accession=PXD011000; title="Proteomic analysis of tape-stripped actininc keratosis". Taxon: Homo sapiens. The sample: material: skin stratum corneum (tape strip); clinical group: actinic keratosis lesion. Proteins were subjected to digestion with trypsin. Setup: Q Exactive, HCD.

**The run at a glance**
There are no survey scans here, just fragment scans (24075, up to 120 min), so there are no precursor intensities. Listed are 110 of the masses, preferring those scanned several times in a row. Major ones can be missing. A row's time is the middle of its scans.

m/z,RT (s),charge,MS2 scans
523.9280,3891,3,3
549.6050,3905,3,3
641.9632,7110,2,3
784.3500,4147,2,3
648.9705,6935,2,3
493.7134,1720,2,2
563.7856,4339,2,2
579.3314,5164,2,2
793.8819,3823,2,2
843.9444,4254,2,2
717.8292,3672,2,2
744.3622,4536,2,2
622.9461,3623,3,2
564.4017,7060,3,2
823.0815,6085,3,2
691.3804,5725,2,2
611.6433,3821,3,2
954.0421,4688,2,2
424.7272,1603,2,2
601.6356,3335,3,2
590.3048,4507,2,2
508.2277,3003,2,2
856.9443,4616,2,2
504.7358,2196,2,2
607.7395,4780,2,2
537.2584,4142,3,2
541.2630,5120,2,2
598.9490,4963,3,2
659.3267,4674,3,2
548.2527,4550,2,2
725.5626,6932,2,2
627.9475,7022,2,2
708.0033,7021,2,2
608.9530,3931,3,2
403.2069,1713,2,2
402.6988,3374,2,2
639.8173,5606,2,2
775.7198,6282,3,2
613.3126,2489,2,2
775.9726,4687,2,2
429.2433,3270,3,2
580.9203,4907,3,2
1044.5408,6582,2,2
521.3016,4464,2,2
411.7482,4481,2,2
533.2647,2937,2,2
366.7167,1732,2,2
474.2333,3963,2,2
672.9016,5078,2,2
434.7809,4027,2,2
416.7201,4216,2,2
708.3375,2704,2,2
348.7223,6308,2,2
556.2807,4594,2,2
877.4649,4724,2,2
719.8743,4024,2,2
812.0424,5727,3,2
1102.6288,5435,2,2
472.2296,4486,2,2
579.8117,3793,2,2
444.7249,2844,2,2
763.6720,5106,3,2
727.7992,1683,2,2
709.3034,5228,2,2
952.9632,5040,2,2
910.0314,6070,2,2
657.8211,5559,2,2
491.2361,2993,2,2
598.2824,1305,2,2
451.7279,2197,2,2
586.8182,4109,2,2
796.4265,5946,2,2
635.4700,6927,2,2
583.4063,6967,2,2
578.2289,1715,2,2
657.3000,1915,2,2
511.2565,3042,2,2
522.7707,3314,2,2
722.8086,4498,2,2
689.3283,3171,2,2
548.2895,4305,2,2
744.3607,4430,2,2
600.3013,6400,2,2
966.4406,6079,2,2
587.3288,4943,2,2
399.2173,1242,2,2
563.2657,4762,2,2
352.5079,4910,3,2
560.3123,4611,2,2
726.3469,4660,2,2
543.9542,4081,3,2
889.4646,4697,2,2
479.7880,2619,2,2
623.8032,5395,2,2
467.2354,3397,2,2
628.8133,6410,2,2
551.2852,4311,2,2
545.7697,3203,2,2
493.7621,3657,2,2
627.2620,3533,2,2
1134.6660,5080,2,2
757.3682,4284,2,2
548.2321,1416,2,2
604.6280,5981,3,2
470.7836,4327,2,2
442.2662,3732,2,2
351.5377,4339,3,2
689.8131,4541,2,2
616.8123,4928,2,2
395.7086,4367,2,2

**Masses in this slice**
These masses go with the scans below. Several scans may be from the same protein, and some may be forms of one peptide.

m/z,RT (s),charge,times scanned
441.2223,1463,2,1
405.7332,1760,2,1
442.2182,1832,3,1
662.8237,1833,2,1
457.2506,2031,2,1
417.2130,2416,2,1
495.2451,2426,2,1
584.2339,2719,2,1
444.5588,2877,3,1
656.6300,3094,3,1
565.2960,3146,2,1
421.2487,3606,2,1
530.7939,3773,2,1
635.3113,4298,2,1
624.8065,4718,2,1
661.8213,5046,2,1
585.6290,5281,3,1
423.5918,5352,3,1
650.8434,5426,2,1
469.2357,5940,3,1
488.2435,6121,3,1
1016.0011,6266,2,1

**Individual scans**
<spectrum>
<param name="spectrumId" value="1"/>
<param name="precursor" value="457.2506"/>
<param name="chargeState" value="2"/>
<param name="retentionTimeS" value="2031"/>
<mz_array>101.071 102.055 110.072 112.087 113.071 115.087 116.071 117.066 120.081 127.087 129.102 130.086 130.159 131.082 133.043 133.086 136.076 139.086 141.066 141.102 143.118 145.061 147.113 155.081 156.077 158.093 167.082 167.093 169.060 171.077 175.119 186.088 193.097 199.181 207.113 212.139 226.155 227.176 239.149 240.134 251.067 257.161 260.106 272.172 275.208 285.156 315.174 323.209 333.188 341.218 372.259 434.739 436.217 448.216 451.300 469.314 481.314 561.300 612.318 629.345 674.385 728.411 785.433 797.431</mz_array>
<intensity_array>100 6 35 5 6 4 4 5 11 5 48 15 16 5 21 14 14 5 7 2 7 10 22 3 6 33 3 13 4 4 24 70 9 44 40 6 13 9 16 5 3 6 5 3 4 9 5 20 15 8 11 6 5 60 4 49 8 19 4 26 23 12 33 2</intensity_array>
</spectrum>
Fragment annotation:
* 101.07 = a1
* 129.10 = y1-18
* 130.09 = y1-17
* 133.04 = imm C(cam)
* 147.11 = y1
* 158.09 = a2
* 186.09 = b2
* 257.16 = a3
* 275.21 = y2
* 285.16 = b3
* 315.17 = y5^2
* 323.21 = int. PPK
* 372.26 = y3
* 451.30 = y4-18
* 469.31 = y4
* 612.32 = y5-17
* 629.35 = y5
* 728.41 = y6
* 785.43 = y7
Possible sequences:
* [+57.0215]-AGVC[+57.0215]PPKK, probability 85%
From: Antileukoproteinase (SLPI, P03973)

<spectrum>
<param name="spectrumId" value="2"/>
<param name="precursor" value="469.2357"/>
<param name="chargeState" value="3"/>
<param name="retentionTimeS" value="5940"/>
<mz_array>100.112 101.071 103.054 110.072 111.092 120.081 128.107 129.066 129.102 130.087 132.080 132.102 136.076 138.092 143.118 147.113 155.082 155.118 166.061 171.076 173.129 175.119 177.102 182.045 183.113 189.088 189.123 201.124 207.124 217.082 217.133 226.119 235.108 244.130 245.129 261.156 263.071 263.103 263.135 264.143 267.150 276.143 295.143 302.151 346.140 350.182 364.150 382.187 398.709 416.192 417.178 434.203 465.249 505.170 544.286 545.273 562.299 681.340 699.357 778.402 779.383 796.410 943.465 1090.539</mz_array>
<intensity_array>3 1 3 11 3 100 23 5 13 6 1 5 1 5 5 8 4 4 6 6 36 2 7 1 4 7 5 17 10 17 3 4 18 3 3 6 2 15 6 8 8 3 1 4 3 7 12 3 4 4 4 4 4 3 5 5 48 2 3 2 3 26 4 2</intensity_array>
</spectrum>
Fragment annotation:
* 110.07 = imm H
* 120.08 = imm F
* 129.10 = y1-18
* 130.09 = y1-17
* 147.11 = y1
* 155.08 = int. PG
* 173.13 = a2
* 183.11 = b2-18
* 189.09 = int. TD-28
* 201.12 = b2
* 217.08 = int. TD
* 217.13 = int. FP-28
* 235.11 = int. DF-28
* 244.13 = y2-17
* 245.13 = int. FP
* 261.16 = y2
* 263.10 = int. DF
* 267.15 = int. FF-28
* 295.14 = int. FF
* 302.15 = int. PGF
* 346.14 = int. TDF-18
* 350.18 = y6^2
* 364.15 = int. TDF
* 382.19 = int. FPH
* 398.71 = y7^2
* 416.19 = int. PGFN
* 465.25 = y4
* 545.27 = y5-17
* 562.30 = y5
* 699.36 = y6
* 779.38 = y7-17
* 796.41 = y7
* 1090.54 = y9
Possible sequences:
* VTDFFPHPGFNK, probability 99%
From: Kallikrein-9 (KLK9, Q9UKQ9)

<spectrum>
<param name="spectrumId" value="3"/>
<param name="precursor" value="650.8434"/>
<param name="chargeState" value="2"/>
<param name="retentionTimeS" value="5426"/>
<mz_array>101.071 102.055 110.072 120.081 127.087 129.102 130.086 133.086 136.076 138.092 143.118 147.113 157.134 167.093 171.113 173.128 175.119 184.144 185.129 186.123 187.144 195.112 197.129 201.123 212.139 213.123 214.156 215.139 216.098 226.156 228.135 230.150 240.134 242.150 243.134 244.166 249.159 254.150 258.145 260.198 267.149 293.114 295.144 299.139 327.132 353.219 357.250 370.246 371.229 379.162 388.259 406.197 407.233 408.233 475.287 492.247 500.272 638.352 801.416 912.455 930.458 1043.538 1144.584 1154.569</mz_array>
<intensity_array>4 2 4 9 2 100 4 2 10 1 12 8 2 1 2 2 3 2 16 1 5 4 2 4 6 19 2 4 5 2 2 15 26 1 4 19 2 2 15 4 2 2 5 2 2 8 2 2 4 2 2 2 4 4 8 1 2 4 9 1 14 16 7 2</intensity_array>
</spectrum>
Fragment annotation:
* 101.07 = imm Q
* 102.06 = imm E
* 129.10 = a1
* 130.09 = y1-17
* 136.08 = imm Y
* 147.11 = y1
* 187.14 = int. TI-28
* 197.13 = int. TI-18
* 214.16 = int. QL-28
* 215.14 = int. TI
* 216.10 = int. SQ
* 230.15 = a2
* 240.13 = b2-18
* 242.15 = int. QL
* 243.13 = int. IE
* 258.15 = b2
* 260.20 = y2
* 293.11 = int. EY
* 299.14 = int. YY-28
* 327.13 = int. YY
* 353.22 = b3-18
* 370.25 = y3-18
* 371.23 = b3
* 379.16 = int. YSQ
* 388.26 = y3
* 406.20 = int. IEY
* 475.29 = y4
* 492.25 = int. YSQL
* 500.27 = b4
* 638.35 = y5
* 801.42 = y6
* 912.46 = y7-18
* 930.46 = y7
* 1043.54 = y8
* 1144.58 = y9
* 1154.57 = b9
Possible sequences:
* [+57.0215]-VTIEYYSQLK, probability 85%
From: 4-trimethylaminobutyraldehyde dehydrogenase (ALDH9A1, P49189)

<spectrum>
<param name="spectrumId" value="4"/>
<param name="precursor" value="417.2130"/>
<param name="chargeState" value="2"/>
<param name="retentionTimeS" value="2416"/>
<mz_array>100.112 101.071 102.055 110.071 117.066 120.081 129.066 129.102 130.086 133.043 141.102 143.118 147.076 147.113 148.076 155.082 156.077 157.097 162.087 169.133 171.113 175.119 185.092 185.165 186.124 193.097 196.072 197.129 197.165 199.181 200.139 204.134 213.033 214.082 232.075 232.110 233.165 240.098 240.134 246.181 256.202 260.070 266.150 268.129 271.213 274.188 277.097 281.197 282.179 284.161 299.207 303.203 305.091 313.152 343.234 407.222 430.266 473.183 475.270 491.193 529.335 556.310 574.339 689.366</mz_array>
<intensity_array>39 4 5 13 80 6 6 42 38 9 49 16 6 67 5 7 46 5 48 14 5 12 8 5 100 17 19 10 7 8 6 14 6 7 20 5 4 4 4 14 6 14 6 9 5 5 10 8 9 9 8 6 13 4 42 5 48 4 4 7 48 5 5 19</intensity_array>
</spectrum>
Fragment annotation:
* 117.07 = a1
* 129.10 = y1-18
* 130.09 = y1-17
* 133.04 = imm C(cam)
* 147.11 = y1
* 246.18 = y2
* 266.15 = int. VSP-18
* 277.10 = a2
* 284.16 = int. VSP
* 305.09 = b2
* 343.23 = y3
* 430.27 = y4
* 473.18 = b4-18
* 491.19 = b4
* 529.34 = y5
* 689.37 = y6
Possible sequences:
* [+57.0215]-SC[+57.0215]VSPVK, probability 85%
From: Antileukoproteinase (SLPI, P03973)

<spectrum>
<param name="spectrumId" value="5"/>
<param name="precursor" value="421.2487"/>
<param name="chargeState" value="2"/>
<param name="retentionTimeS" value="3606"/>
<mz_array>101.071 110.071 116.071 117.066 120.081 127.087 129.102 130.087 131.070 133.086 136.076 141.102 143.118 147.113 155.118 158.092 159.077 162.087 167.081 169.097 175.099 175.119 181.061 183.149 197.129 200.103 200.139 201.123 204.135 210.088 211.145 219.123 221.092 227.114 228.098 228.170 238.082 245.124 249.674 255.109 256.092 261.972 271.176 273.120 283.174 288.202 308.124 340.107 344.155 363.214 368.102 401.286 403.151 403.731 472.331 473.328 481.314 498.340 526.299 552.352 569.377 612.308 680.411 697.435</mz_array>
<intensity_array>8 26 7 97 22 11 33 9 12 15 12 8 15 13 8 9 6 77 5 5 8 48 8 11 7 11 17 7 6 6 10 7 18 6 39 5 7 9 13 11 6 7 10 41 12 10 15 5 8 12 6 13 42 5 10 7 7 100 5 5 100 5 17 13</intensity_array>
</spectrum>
Fragment annotation:
* 101.07 = imm Q
* 117.07 = a1
* 141.10 = int. AP-28
* 158.09 = y1-17
* 169.10 = int. AP
* 175.12 = y1
* 183.15 = int. PL-28
* 200.10 = int. QA
* 211.15 = int. PL
* 245.12 = a2
* 249.67 = y4^2
* 255.11 = b2-18
* 256.09 = b2-17
* 271.18 = y2-17
* 273.12 = b2
* 288.20 = y2
* 344.16 = b3
* 401.29 = y3
* 481.31 = y4-17
* 498.34 = y4
* 552.35 = y5-17
* 569.38 = y5
* 680.41 = y6-17
* 697.44 = y6
Possible sequences:
* [+57.0215]-SQAPLLR, probability 85%
From: Heme oxygenase 1 (HMOX1, P09601)

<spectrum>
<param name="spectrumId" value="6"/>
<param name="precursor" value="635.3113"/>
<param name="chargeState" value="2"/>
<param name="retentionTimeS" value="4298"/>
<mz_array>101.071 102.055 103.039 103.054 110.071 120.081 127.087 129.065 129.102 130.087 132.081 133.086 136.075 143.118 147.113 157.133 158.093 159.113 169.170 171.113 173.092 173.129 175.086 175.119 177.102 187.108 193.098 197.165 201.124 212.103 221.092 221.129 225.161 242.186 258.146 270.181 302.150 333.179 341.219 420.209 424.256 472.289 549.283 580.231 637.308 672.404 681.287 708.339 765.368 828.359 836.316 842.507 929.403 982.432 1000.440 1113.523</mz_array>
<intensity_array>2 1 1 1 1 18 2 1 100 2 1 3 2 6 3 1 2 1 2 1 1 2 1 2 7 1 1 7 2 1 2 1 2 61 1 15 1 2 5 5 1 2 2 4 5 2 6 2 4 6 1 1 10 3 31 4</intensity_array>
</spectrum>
Fragment annotation:
* 102.06 = imm E
* 120.08 = imm F
* 129.10 = a1
* 130.09 = y1-17
* 147.11 = y1
* 173.09 = int. AT
* 242.19 = a2
* 258.15 = y2-18
* 270.18 = b2
* 333.18 = y3
* 341.22 = b3
* 420.21 = y4
* 424.26 = b4-18
* 681.29 = y6
* 828.36 = y7
* 929.40 = y8
* 982.43 = y9-18
* 1000.44 = y9
* 1113.52 = y10
Possible sequences:
* [+57.0215]-VIATFTC[+57.0215]SGEK, probability 85%
From: 4-trimethylaminobutyraldehyde dehydrogenase (ALDH9A1, P49189)

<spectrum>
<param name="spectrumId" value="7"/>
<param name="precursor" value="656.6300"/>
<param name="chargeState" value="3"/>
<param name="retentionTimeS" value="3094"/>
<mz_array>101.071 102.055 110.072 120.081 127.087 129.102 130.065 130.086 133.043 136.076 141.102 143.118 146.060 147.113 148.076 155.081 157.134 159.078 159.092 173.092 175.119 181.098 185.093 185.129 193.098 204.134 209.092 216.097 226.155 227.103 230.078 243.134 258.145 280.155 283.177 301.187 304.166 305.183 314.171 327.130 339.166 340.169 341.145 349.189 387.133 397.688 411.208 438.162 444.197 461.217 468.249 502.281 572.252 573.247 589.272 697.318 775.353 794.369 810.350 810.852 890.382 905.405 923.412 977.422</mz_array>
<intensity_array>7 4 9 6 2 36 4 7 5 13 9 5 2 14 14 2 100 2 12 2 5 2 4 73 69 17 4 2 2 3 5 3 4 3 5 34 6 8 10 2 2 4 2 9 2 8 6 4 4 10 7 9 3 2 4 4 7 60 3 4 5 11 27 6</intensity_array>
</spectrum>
Fragment annotation:
* 101.07 = imm Q
* 102.06 = imm E
* 129.10 = y1-18
* 130.09 = y1-17
* 133.04 = imm C(cam)
* 136.08 = imm Y
* 147.11 = y1
* 159.09 = imm W
* 193.10 = a1
* 204.13 = y2
* 283.18 = y3-18
* 301.19 = y3
* 349.19 = b2
* 387.13 = int. PEC[+57.0215]
* 461.22 = y4
* 572.25 = y5-17
* 589.27 = y5
* 775.35 = y6
* 810.35 = y13^2
* 810.85 = y13^2+i
* 890.38 = y7
* 977.42 = y8
Possible sequences:
* [+57.0215]-YKKPEC[+57.0215]QSDWQC[+57.0215]PGK, probability 70%
From: Antileukoproteinase (SLPI, P03973), if the peptide is right

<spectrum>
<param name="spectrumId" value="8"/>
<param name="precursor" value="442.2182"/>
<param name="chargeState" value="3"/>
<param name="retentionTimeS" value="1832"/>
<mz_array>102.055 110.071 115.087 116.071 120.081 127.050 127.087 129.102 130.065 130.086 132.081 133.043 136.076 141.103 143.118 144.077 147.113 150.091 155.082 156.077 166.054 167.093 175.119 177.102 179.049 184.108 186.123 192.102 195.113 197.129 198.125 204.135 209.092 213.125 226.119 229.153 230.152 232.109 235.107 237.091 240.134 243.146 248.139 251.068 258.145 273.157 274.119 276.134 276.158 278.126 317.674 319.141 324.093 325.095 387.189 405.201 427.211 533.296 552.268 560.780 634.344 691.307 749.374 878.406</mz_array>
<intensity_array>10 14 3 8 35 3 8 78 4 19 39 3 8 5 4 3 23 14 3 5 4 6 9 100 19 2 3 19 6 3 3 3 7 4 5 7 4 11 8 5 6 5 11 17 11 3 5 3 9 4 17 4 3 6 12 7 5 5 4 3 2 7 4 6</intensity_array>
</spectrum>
Fragment annotation:
* 102.06 = imm E
* 120.08 = imm F
* 129.10 = y1-18
* 130.09 = y1-17
* 147.11 = y1
* 177.10 = a1
* 258.15 = y2-18
* 276.16 = y2
* 317.67 = y5^2
* 319.14 = b2
* 387.19 = y3-18
* 405.20 = y3
* 533.30 = y4
* 552.27 = y9-17^2
* 560.78 = y9^2
* 634.34 = y5
* 691.31 = b5
* 749.37 = y6
* 878.41 = y7
Possible sequences:
* [+57.0215]-FNKEDTKEEK, probability 85%
From: Serpin B3 (SERPINB3, P29508)

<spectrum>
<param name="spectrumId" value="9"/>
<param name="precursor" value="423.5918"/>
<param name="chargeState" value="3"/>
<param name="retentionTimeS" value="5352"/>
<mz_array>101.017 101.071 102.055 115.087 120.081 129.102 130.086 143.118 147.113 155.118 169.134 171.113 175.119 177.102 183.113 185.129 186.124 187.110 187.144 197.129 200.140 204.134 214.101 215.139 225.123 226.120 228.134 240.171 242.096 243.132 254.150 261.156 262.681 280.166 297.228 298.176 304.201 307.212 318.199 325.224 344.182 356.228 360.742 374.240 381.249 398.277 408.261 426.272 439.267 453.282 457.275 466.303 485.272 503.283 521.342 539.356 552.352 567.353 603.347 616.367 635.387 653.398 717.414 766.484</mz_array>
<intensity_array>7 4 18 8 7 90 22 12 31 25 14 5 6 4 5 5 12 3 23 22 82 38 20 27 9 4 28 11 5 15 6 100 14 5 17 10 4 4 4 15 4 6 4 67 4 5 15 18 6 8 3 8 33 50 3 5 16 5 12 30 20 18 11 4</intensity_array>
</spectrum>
Fragment annotation:
* 102.06 = imm E
* 129.10 = y1-18
* 130.09 = y1-17
* 143.12 = int. LG-28
* 147.11 = y1
* 169.13 = int. PV-28
* 171.11 = int. LG
* 186.12 = y2-18
* 187.11 = y2-17
* 187.14 = int. TL-28
* 197.13 = int. PV
* 200.14 = a2
* 204.13 = y2
* 215.14 = int. TL
* 225.12 = int. LE-18
* 228.13 = b2
* 243.13 = int. LE
* 261.16 = y3
* 280.17 = int. PVT-18
* 298.18 = int. PVT
* 318.20 = b6-18^2
* 325.22 = int. KPV
* 344.18 = int. TLE
* 356.23 = b3
* 374.24 = y4
* 426.27 = int. KPVT
* 453.28 = b4
* 457.28 = y9^2
* 485.27 = y5-18
* 503.28 = y5
* 552.35 = b5
* 616.37 = y6
* 635.39 = b6-18
* 653.40 = b6
* 717.41 = y7
* 766.48 = b7
Possible sequences:
* [+57.0215]-GIKPVTLELGGK, probability 70%
From: 4-trimethylaminobutyraldehyde dehydrogenase (ALDH9A1, P49189), if the peptide is right

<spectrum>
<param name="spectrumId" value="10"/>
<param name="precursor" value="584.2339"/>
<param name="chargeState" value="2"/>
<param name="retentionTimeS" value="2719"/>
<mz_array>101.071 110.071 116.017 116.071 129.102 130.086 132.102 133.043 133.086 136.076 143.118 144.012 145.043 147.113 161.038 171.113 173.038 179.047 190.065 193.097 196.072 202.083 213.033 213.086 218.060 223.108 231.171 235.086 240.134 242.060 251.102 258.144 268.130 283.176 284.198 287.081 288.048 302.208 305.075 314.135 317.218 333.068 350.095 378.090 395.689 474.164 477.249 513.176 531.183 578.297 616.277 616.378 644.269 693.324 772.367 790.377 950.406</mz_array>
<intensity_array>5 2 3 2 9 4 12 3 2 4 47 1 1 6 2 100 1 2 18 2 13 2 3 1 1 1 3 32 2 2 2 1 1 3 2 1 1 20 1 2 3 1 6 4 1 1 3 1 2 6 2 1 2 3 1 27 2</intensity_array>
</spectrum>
Fragment annotation:
* 129.10 = y1-18
* 130.09 = y1-17
* 133.04 = imm C(cam)
* 147.11 = y1
* 190.07 = a1
* 218.06 = b1
* 314.14 = int. PDT
* 317.22 = y3
* 350.10 = a2
* 378.09 = b2
* 395.69 = y7^2
* 474.16 = int. C[+57.0215]PDT
* 477.25 = y4
* 578.30 = y5
* 644.27 = int. PDTC[+57.0215]GI
* 693.32 = y6
* 772.37 = y7-18
* 790.38 = y7
* 950.41 = y8
Possible sequences:
* [+57.0215]-C[+57.0215]C[+57.0215]PDTC[+57.0215]GIK, probability 90%
From: Antileukoproteinase (SLPI, P03973)

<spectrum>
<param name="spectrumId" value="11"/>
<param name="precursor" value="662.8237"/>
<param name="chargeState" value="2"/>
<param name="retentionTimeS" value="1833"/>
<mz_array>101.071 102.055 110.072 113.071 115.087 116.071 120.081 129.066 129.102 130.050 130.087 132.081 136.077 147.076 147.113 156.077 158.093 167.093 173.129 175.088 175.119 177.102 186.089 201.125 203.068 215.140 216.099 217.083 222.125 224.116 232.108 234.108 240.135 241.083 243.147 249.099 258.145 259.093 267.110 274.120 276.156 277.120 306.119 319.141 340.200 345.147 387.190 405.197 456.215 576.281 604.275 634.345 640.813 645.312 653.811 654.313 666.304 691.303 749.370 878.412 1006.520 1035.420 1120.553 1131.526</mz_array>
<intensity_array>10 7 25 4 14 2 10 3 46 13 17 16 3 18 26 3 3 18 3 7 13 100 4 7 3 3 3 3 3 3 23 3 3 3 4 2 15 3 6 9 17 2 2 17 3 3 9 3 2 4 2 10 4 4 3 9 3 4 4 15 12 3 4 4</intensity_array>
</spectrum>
Same neutral mass as scan 8, in a different charge state and at about the same time. Shared peaks include scan 8's b2, b5, y1, y2, y3, y5, y6 and y7.
Fragment annotation:
* 102.06 = imm E
* 120.08 = imm F
* 129.10 = y1-18
* 130.09 = y1-17
* 147.11 = y1
* 177.10 = a1
* 217.08 = int. DT
* 241.08 = int. EE-18
* 243.15 = int. NK
* 258.15 = y2-18
* 259.09 = int. EE
* 276.16 = y2
* 319.14 = b2
* 387.19 = y3-18
* 405.20 = y3
* 576.28 = b4
* 634.35 = y5
* 653.81 = parent-18^2
* 654.31 = parent-17^2
* 691.30 = b5
* 749.37 = y6
* 878.41 = y7
* 1006.52 = y8
* 1120.55 = y9
Possible sequences:
* [+57.0215]-FNKEDTKEEK, probability 90%
From: Serpin B3 (SERPINB3, P29508)

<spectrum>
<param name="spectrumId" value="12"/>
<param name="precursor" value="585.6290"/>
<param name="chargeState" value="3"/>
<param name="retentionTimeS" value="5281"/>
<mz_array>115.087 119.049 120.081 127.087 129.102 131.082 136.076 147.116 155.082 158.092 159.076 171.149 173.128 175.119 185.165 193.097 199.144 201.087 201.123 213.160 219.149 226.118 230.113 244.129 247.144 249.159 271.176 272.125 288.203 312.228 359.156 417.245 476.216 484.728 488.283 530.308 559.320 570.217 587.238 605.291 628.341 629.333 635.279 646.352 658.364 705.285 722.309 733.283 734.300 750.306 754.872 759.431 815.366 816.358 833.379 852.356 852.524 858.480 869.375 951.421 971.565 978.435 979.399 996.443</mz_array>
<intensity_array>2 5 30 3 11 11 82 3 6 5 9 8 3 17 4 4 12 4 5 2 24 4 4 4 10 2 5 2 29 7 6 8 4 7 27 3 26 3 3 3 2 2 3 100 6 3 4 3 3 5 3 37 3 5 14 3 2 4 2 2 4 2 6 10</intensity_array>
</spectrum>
Fragment annotation:
* 120.08 = imm F
* 131.08 = int. SA-28
* 136.08 = imm Y
* 158.09 = y1-17
* 159.08 = int. SA
* 173.13 = int. IS-28
* 175.12 = y1
* 201.09 = int. AE
* 201.12 = int. IS
* 219.15 = a2
* 230.11 = int. SAA
* 244.13 = int. DK
* 247.14 = b2
* 271.18 = y2-17
* 272.13 = int. AAE
* 288.20 = y2
* 359.16 = int. DKD
* 417.25 = y3
* 488.28 = y4
* 559.32 = y5
* 605.29 = b5
* 628.34 = y6-18
* 646.35 = y6
* 754.87 = y14^2
* 759.43 = y7
* 815.37 = b8-18
* 816.36 = b8-17
* 833.38 = b8
* 978.44 = b9-18
* 996.44 = b9
Possible sequences:
* VFDKDGNGYISAAELR, probability 99%
From: Calmodulin-1 (CALM1, P0DP23)

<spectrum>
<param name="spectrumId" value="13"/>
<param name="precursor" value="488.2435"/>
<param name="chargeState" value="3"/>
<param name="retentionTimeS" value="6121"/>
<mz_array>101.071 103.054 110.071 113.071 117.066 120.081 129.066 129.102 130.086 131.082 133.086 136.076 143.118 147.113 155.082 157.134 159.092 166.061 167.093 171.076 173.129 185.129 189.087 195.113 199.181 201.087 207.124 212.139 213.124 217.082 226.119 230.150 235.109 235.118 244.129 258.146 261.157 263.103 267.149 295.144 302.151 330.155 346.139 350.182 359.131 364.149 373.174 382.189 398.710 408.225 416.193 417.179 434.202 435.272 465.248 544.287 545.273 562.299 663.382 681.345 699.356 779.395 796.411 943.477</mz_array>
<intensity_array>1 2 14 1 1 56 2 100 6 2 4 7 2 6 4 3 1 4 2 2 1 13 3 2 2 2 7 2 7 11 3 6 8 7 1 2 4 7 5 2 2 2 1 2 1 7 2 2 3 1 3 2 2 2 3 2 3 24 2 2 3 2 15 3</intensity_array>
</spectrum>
Compared with scan 2, the neutral mass is about 57.02 Da heavier. Recurring here: scan 2's y1, y2, y4, y5, y6, y6^2, y7 and y7^2. Shifted by that mass: that scan's b2 to 258.15.
Fragment annotation:
* 110.07 = imm H
* 120.08 = imm F
* 129.10 = a1
* 130.09 = y1-17
* 131.08 = y2^2
* 147.11 = y1
* 155.08 = int. PG
* 189.09 = int. TD-28
* 207.12 = int. PH-28
* 217.08 = int. TD
* 230.15 = a2
* 235.11 = int. DF-28
* 235.12 = int. PH
* 244.13 = y2-17
* 258.15 = b2
* 261.16 = y2
* 263.10 = int. DF
* 267.15 = int. FF-28
* 295.14 = int. FF
* 302.15 = int. PGF
* 346.14 = int. TDF-18
* 350.18 = y6^2
* 364.15 = int. TDF
* 373.17 = b3
* 382.19 = int. FPH
* 398.71 = y7^2
* 408.23 = y3
* 416.19 = int. PGFN
* 465.25 = y4
* 545.27 = y5-17
* 562.30 = y5
* 699.36 = y6
* 796.41 = y7
* 943.48 = y8
Possible sequences:
* [+57.0215]-VTDFFPHPGFNK, probability 70%
From: Kallikrein-9 (KLK9, Q9UKQ9), if the peptide is right

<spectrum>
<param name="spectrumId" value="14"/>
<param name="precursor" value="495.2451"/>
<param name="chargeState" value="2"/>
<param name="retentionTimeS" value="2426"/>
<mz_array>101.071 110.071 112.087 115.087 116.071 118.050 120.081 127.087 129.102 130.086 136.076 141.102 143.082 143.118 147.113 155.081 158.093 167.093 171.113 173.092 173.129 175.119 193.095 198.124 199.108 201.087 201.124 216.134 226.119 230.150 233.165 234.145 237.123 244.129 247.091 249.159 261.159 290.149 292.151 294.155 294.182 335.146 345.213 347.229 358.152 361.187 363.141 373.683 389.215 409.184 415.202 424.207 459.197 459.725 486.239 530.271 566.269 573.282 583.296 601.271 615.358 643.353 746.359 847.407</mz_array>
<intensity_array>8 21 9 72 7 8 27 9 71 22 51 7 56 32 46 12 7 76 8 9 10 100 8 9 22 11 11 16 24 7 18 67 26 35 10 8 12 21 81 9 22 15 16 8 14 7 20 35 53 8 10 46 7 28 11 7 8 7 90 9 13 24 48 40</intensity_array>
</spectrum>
Fragment annotation:
* 110.07 = imm H
* 112.09 = imm R-17
* 115.09 = a2
* 136.08 = imm Y
* 143.08 = b2
* 155.08 = int. AT-18
* 158.09 = y1-17
* 173.09 = int. AT
* 175.12 = y1
* 216.13 = a3
* 226.12 = b3-18
* 244.13 = b3
* 290.15 = y2
* 292.15 = y4^2
* 294.16 = int. H[+57.0215]V
* 358.15 = int. YH[+57.0215]
* 373.68 = y5^2
* 389.22 = y3
* 409.18 = int. H[+57.0215]VD
* 415.20 = y6-18^2
* 424.21 = y6^2
* 459.20 = int. TYH[+57.0215]
* 459.73 = y7^2
* 486.24 = parent-18^2
* 566.27 = y4-17
* 573.28 = a5
* 583.30 = y4
* 601.27 = b5
* 746.36 = y5
* 847.41 = y6
Possible sequences:
* AATYH[+57.0215]VDR, probability 90%
From: Serpin B3 (SERPINB3, P29508) (or a close relative)

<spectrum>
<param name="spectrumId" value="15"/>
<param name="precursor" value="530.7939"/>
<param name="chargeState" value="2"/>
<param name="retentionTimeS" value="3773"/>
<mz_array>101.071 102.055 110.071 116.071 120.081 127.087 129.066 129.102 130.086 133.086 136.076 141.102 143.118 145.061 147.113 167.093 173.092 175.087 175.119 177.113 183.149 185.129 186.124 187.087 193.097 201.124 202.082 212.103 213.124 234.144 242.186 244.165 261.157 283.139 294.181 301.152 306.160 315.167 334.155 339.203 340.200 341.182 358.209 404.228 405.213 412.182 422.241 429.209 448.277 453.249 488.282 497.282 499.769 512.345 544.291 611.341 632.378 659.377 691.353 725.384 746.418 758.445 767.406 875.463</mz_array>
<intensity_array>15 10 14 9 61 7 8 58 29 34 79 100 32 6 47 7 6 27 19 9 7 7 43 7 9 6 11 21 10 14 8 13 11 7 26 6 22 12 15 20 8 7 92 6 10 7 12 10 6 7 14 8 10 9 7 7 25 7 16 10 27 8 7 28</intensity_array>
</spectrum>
Fragment annotation:
* 101.07 = imm Q
* 102.06 = imm E
* 120.08 = imm F
* 129.10 = y1-18
* 130.09 = y1-17
* 147.11 = y1
* 186.12 = b1
* 294.18 = y2
* 315.17 = b2
* 339.20 = int. PLQ
* 404.23 = y3-18
* 405.21 = y3-17
* 412.18 = b3-17
* 422.24 = y3
* 429.21 = b3
* 453.25 = int. NPLQ
* 632.38 = y5
* 746.42 = y6
* 767.41 = b6
* 875.46 = y7
Possible sequences:
* [+57.0215]-KENPLQFK, probability 85%
* K[+57.0215]ENPLQFK, probability 5%
The doubt is over which residue is modified.
From: Ezrin (EZR, P15311) (or a close relative)

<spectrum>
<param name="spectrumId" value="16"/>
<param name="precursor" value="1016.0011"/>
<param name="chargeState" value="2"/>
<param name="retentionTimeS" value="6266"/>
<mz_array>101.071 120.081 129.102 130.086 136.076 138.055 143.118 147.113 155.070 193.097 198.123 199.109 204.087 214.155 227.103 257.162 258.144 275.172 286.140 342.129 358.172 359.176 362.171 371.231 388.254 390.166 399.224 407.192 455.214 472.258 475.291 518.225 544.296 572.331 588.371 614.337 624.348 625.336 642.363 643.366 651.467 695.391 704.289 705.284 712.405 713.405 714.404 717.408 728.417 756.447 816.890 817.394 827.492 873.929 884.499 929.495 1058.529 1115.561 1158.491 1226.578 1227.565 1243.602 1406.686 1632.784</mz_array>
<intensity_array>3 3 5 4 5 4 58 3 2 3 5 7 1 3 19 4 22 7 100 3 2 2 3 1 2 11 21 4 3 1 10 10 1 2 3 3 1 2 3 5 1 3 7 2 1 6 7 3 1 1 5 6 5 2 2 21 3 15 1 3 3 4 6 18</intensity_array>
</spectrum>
Fragment annotation:
* 101.07 = imm Q
* 129.10 = y1-18
* 130.09 = y1-17
* 136.08 = imm Y
* 143.12 = a1
* 147.11 = y1
* 199.11 = int. PE-28
* 227.10 = int. PE
* 257.16 = y2-18
* 258.14 = a2
* 275.17 = y2
* 286.14 = b2
* 342.13 = int. EPD
* 371.23 = a3
* 388.25 = y3
* 390.17 = int. PEY
* 399.22 = b3
* 455.21 = int. DLPE
* 475.29 = y4
* 518.23 = int. PEYQ
* 588.37 = y5
* 704.29 = int. PEYQGE
* 717.41 = y6
* 816.89 = y14^2
* 817.39 = y14^2+i
* 929.50 = y8
* 1058.53 = y9
* 1115.56 = y10
* 1226.58 = y11-17
* 1243.60 = y11
* 1406.69 = y12
* 1632.78 = y14
Possible sequences:
* [+57.0215]-IDLPEYQGEPDEISIQK, probability 70%
From: Inosine triphosphate pyrophosphatase (ITPA, Q9BY32), if the peptide is right

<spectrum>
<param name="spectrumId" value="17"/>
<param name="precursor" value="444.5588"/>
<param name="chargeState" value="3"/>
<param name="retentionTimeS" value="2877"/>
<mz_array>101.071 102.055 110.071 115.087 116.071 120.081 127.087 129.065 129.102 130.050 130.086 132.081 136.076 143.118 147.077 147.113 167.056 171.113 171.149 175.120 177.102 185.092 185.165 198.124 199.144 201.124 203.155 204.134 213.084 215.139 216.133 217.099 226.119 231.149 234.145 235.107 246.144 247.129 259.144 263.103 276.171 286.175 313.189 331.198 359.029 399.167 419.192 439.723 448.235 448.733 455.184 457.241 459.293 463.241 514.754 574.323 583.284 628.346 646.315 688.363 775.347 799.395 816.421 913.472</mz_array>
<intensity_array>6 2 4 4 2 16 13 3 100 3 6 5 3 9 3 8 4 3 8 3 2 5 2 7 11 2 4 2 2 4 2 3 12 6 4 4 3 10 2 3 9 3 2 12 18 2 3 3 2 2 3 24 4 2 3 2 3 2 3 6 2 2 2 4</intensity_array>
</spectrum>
Fragment annotation:
* 101.07 = imm Q
* 120.08 = imm F
* 129.10 = a1
* 130.09 = y1-17
* 147.11 = y1
* 185.09 = int. PS
* 198.12 = int. PQ-28
* 216.13 = y2-18
* 226.12 = int. PQ
* 234.15 = y2
* 235.11 = int. FD-28
* 263.10 = int. FD
* 276.17 = a2
* 313.19 = y3-18
* 331.20 = y3
* 419.19 = b3
* 448.24 = y8-18^2
* 457.24 = y8^2
* 459.29 = y4
* 514.75 = y9^2
* 574.32 = y5
* 583.28 = int. PQNDK
* 688.36 = y6
* 799.40 = y7-17
* 816.42 = y7
* 913.47 = y8
Possible sequences:
* [+57.0215]-VFDPQNDKPSK, probability 75%
From: Actin-related protein 2/3 complex subunit 3 (ARPC3, O15145), if the peptide is right

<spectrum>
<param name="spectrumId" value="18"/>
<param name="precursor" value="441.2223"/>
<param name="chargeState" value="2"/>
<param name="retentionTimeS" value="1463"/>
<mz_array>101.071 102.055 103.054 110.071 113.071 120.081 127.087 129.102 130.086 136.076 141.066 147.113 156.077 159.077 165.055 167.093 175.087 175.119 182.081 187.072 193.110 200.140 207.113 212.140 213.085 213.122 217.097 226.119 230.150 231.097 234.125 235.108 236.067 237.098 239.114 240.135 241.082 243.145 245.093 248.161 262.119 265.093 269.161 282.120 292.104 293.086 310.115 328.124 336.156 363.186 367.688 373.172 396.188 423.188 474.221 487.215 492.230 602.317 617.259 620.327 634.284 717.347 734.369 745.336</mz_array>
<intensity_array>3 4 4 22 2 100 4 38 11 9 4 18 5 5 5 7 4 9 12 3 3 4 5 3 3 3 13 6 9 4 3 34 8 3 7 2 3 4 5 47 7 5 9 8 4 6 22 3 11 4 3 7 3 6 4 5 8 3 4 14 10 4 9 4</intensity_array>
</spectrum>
Fragment annotation:
* 102.06 = imm E
* 120.08 = imm F
* 129.10 = y1-18
* 130.09 = y1-17
* 147.11 = y1
* 230.15 = y2-18
* 234.13 = a2
* 243.15 = int. NK
* 245.09 = b2-17
* 248.16 = y2
* 262.12 = b2
* 363.19 = y3
* 367.69 = y6^2
* 373.17 = int. KED
* 474.22 = y4-18
* 487.22 = int. NKED
* 492.23 = y4
* 602.32 = y5-18
* 617.26 = b5-17
* 620.33 = y5
* 634.28 = b5
* 717.35 = y6-17
* 734.37 = y6
Possible sequences:
* FNKEDTK, probability 99%
From: Serpin B3 (SERPINB3, P29508)

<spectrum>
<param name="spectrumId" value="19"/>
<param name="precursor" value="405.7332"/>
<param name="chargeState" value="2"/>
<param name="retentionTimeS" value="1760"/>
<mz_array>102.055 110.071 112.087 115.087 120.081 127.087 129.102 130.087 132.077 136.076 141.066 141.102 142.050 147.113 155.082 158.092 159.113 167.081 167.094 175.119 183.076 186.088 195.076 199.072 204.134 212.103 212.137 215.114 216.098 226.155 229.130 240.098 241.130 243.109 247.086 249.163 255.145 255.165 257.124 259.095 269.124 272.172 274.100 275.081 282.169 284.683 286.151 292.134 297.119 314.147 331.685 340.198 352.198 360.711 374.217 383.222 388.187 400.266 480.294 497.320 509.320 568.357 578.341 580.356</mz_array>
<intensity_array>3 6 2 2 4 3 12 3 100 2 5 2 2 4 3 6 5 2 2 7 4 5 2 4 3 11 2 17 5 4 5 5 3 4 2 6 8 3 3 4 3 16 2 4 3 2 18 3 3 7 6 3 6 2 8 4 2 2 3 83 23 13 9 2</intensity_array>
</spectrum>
Fragment annotation:
* 112.09 = imm R-17
* 158.09 = a1
* 175.12 = y1
* 186.09 = b1
* 215.11 = a2
* 243.11 = b2
* 249.16 = y4^2
* 255.15 = y2-17
* 272.17 = y2
* 284.68 = y5^2
* 286.15 = a3
* 297.12 = b3-17
* 314.15 = b3
* 400.27 = y3
* 480.29 = y4-17
* 497.32 = y4
* 568.36 = y5
Possible sequences:
* [+57.0215]-QGAPKPR, probability 90%
From: Pre-mRNA-splicing factor SYF1 (XAB2, Q9HCS7)

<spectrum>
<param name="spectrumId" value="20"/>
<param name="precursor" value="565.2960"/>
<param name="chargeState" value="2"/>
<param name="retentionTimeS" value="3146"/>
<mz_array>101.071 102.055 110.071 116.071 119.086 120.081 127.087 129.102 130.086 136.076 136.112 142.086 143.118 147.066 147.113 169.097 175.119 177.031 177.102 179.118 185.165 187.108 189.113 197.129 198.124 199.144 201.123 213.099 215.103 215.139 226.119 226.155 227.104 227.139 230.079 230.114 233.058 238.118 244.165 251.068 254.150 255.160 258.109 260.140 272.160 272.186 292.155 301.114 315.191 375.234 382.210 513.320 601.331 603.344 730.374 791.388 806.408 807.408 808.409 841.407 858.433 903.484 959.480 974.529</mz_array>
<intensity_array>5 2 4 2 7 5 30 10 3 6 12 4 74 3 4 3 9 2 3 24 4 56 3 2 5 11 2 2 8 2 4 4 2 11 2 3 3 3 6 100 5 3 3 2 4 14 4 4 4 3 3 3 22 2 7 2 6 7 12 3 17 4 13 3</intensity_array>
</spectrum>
Fragment annotation:
* 101.07 = imm Q
* 102.06 = imm E
* 143.12 = a1
* 175.12 = y1
* 244.17 = a2
* 254.15 = b2-18
* 272.16 = b2
* 375.23 = y3
* 382.21 = b3-18
* 601.33 = y5
* 730.37 = y6
* 841.41 = y7-17
* 858.43 = y7
* 959.48 = y8
Possible sequences:
* [+57.0215]-LTQEPESIR, probability 85%
From: Clathrin light chain B (CLTB, P09497)

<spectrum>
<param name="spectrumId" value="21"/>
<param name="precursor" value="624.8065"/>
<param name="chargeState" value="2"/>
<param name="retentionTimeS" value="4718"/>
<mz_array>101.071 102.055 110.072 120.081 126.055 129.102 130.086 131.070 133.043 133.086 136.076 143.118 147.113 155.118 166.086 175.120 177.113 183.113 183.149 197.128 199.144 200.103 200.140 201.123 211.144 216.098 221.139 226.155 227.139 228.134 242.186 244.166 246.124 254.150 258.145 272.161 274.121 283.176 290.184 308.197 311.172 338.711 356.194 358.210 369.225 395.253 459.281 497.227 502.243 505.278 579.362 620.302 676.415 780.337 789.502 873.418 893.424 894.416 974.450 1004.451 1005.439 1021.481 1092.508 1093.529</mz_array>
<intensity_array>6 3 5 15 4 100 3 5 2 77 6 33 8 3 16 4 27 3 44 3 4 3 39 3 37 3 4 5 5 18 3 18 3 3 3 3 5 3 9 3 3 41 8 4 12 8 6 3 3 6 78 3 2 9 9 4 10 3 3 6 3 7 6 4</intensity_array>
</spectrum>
Fragment annotation:
* 101.07 = imm Q
* 120.08 = imm F
* 129.10 = a1
* 130.09 = y1-17
* 133.04 = imm C(cam)
* 147.11 = y1
* 200.14 = a2
* 226.16 = y2-18
* 227.14 = y2-17
* 228.13 = b2
* 244.17 = y2
* 356.19 = b3
* 358.21 = y3
* 502.24 = y8-18^2
* 505.28 = y4
* 620.30 = y5
* 780.34 = y6
* 893.42 = y7
* 1004.45 = y8-17
* 1005.44 = b8
* 1021.48 = y8
* 1092.51 = y9
Possible sequences:
* [+57.0215]-VAQLC[+57.0215]DFNPK, probability 90%
From: Clathrin light chain B (CLTB, P09497)

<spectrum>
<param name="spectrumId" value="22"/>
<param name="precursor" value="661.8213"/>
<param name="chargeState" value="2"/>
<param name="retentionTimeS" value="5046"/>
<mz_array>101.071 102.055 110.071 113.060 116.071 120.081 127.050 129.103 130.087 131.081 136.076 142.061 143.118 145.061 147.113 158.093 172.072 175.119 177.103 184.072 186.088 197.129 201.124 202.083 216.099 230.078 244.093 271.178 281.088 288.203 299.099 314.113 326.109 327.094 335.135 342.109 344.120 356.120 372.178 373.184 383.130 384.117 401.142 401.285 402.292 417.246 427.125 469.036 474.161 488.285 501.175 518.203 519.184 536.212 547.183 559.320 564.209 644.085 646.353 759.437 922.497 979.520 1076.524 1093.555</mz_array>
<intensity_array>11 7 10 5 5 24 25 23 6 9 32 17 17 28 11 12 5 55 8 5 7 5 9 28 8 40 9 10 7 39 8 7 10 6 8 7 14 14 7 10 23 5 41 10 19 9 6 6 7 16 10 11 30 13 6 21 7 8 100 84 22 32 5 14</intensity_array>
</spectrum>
Compared with scan 12, the neutral mass is about 432.24 Da lighter. Shared peaks include scan 12's y1, y2, y3, y4, y5, y6 and y7. Moved by the same mass: scan 12's b8 to 401.14 (b4 here), b9 to 564.21 (b5 here).
Fragment annotation:
* 102.06 = imm E
* 136.08 = imm Y
* 145.06 = a1
* 158.09 = y1-17
* 172.07 = int. GN
* 175.12 = y1
* 201.12 = int. IS
* 202.08 = a2
* 230.08 = b2
* 271.18 = y2-17
* 288.20 = y2
* 326.11 = b3-18
* 327.09 = b3-17
* 335.14 = int. NGY
* 344.12 = b3
* 383.13 = b4-18
* 384.12 = b4-17
* 401.14 = b4
* 417.25 = y3
* 488.29 = y4
* 536.21 = a5
* 547.18 = b5-17
* 559.32 = y5
* 564.21 = b5
* 646.35 = y6
* 759.44 = y7
* 922.50 = y8
* 979.52 = y9
* 1093.56 = y10
Possible sequences:
* [+57.0215]-DGNGYISAAELR, probability 65%
From: Calmodulin-1 (CALM1, P0DP23), if the peptide is right

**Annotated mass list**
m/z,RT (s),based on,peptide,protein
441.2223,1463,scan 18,FNKEDTK,SERPINB3
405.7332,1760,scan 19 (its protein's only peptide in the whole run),[+57.0215]-QGAPKPR,XAB2 (rests on one peptide)
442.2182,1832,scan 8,[+57.0215]-FNKEDTKEEK,SERPINB3
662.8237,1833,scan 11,[+57.0215]-FNKEDTKEEK,SERPINB3
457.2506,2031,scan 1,[+57.0215]-AGVC[+57.0215]PPKK,SLPI
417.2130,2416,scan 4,[+57.0215]-SC[+57.0215]VSPVK,SLPI
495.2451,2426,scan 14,AATYH[+57.0215]VDR,SERPINB3 (or a close relative)
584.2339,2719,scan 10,[+57.0215]-C[+57.0215]C[+57.0215]PDTC[+57.0215]GIK,SLPI
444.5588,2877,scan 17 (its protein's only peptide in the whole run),[+57.0215]-VFDPQNDKPSK (uncertain),"ARPC3, if the peptide is right (rests on one peptide)"
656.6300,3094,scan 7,[+57.0215]-YKKPEC[+57.0215]QSDWQC[+57.0215]PGK (uncertain),"SLPI, if the peptide is right"
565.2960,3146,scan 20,[+57.0215]-LTQEPESIR,CLTB
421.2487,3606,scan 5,[+57.0215]-SQAPLLR,HMOX1
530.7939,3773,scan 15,[+57.0215]-KENPLQFK (site uncertain),EZR (or a close relative)
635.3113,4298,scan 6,[+57.0215]-VIATFTC[+57.0215]SGEK,ALDH9A1
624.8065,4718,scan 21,[+57.0215]-VAQLC[+57.0215]DFNPK,CLTB
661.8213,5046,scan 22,[+57.0215]-DGNGYISAAELR (uncertain),"CALM1, if the peptide is right"
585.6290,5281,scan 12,VFDKDGNGYISAAELR,CALM1
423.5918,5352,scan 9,[+57.0215]-GIKPVTLELGGK (uncertain),"ALDH9A1, if the peptide is right"
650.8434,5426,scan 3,[+57.0215]-VTIEYYSQLK,ALDH9A1
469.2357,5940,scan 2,VTDFFPHPGFNK,KLK9
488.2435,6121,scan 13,[+57.0215]-VTDFFPHPGFNK (uncertain),"KLK9, if the peptide is right"
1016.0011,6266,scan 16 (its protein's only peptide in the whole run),[+57.0215]-IDLPEYQGEPDEISIQK (uncertain),"ITPA, if the peptide is right (rests on one peptide)"

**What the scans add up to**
- Scans 1, 4 and 10: 3 peptides of Antileukoproteinase (SLPI, P03973). These scans cover residues 32-39, 63-71 and 125-131 of its 132 residues. Scan 7 may belong here too.
- Scans 3 and 6: 2 peptides of 4-trimethylaminobutyraldehyde dehydrogenase (ALDH9A1, P49189). These scans cover residues 39-49 and 472-481 of its 494 residues. Scan 9 may belong here too.
- Scans 8, 11, 14 and 18: 3 peptides of Serpin B3 (SERPINB3, P29508). These scans cover residues 70-77 and 190-199 of its 390 residues. 1 of the peptides could also come from a close relative.
- Scans 20 and 21: 2 peptides of Clathrin light chain B (CLTB, P09497). These scans cover residues 96-104 and 195-204 of its 229 residues.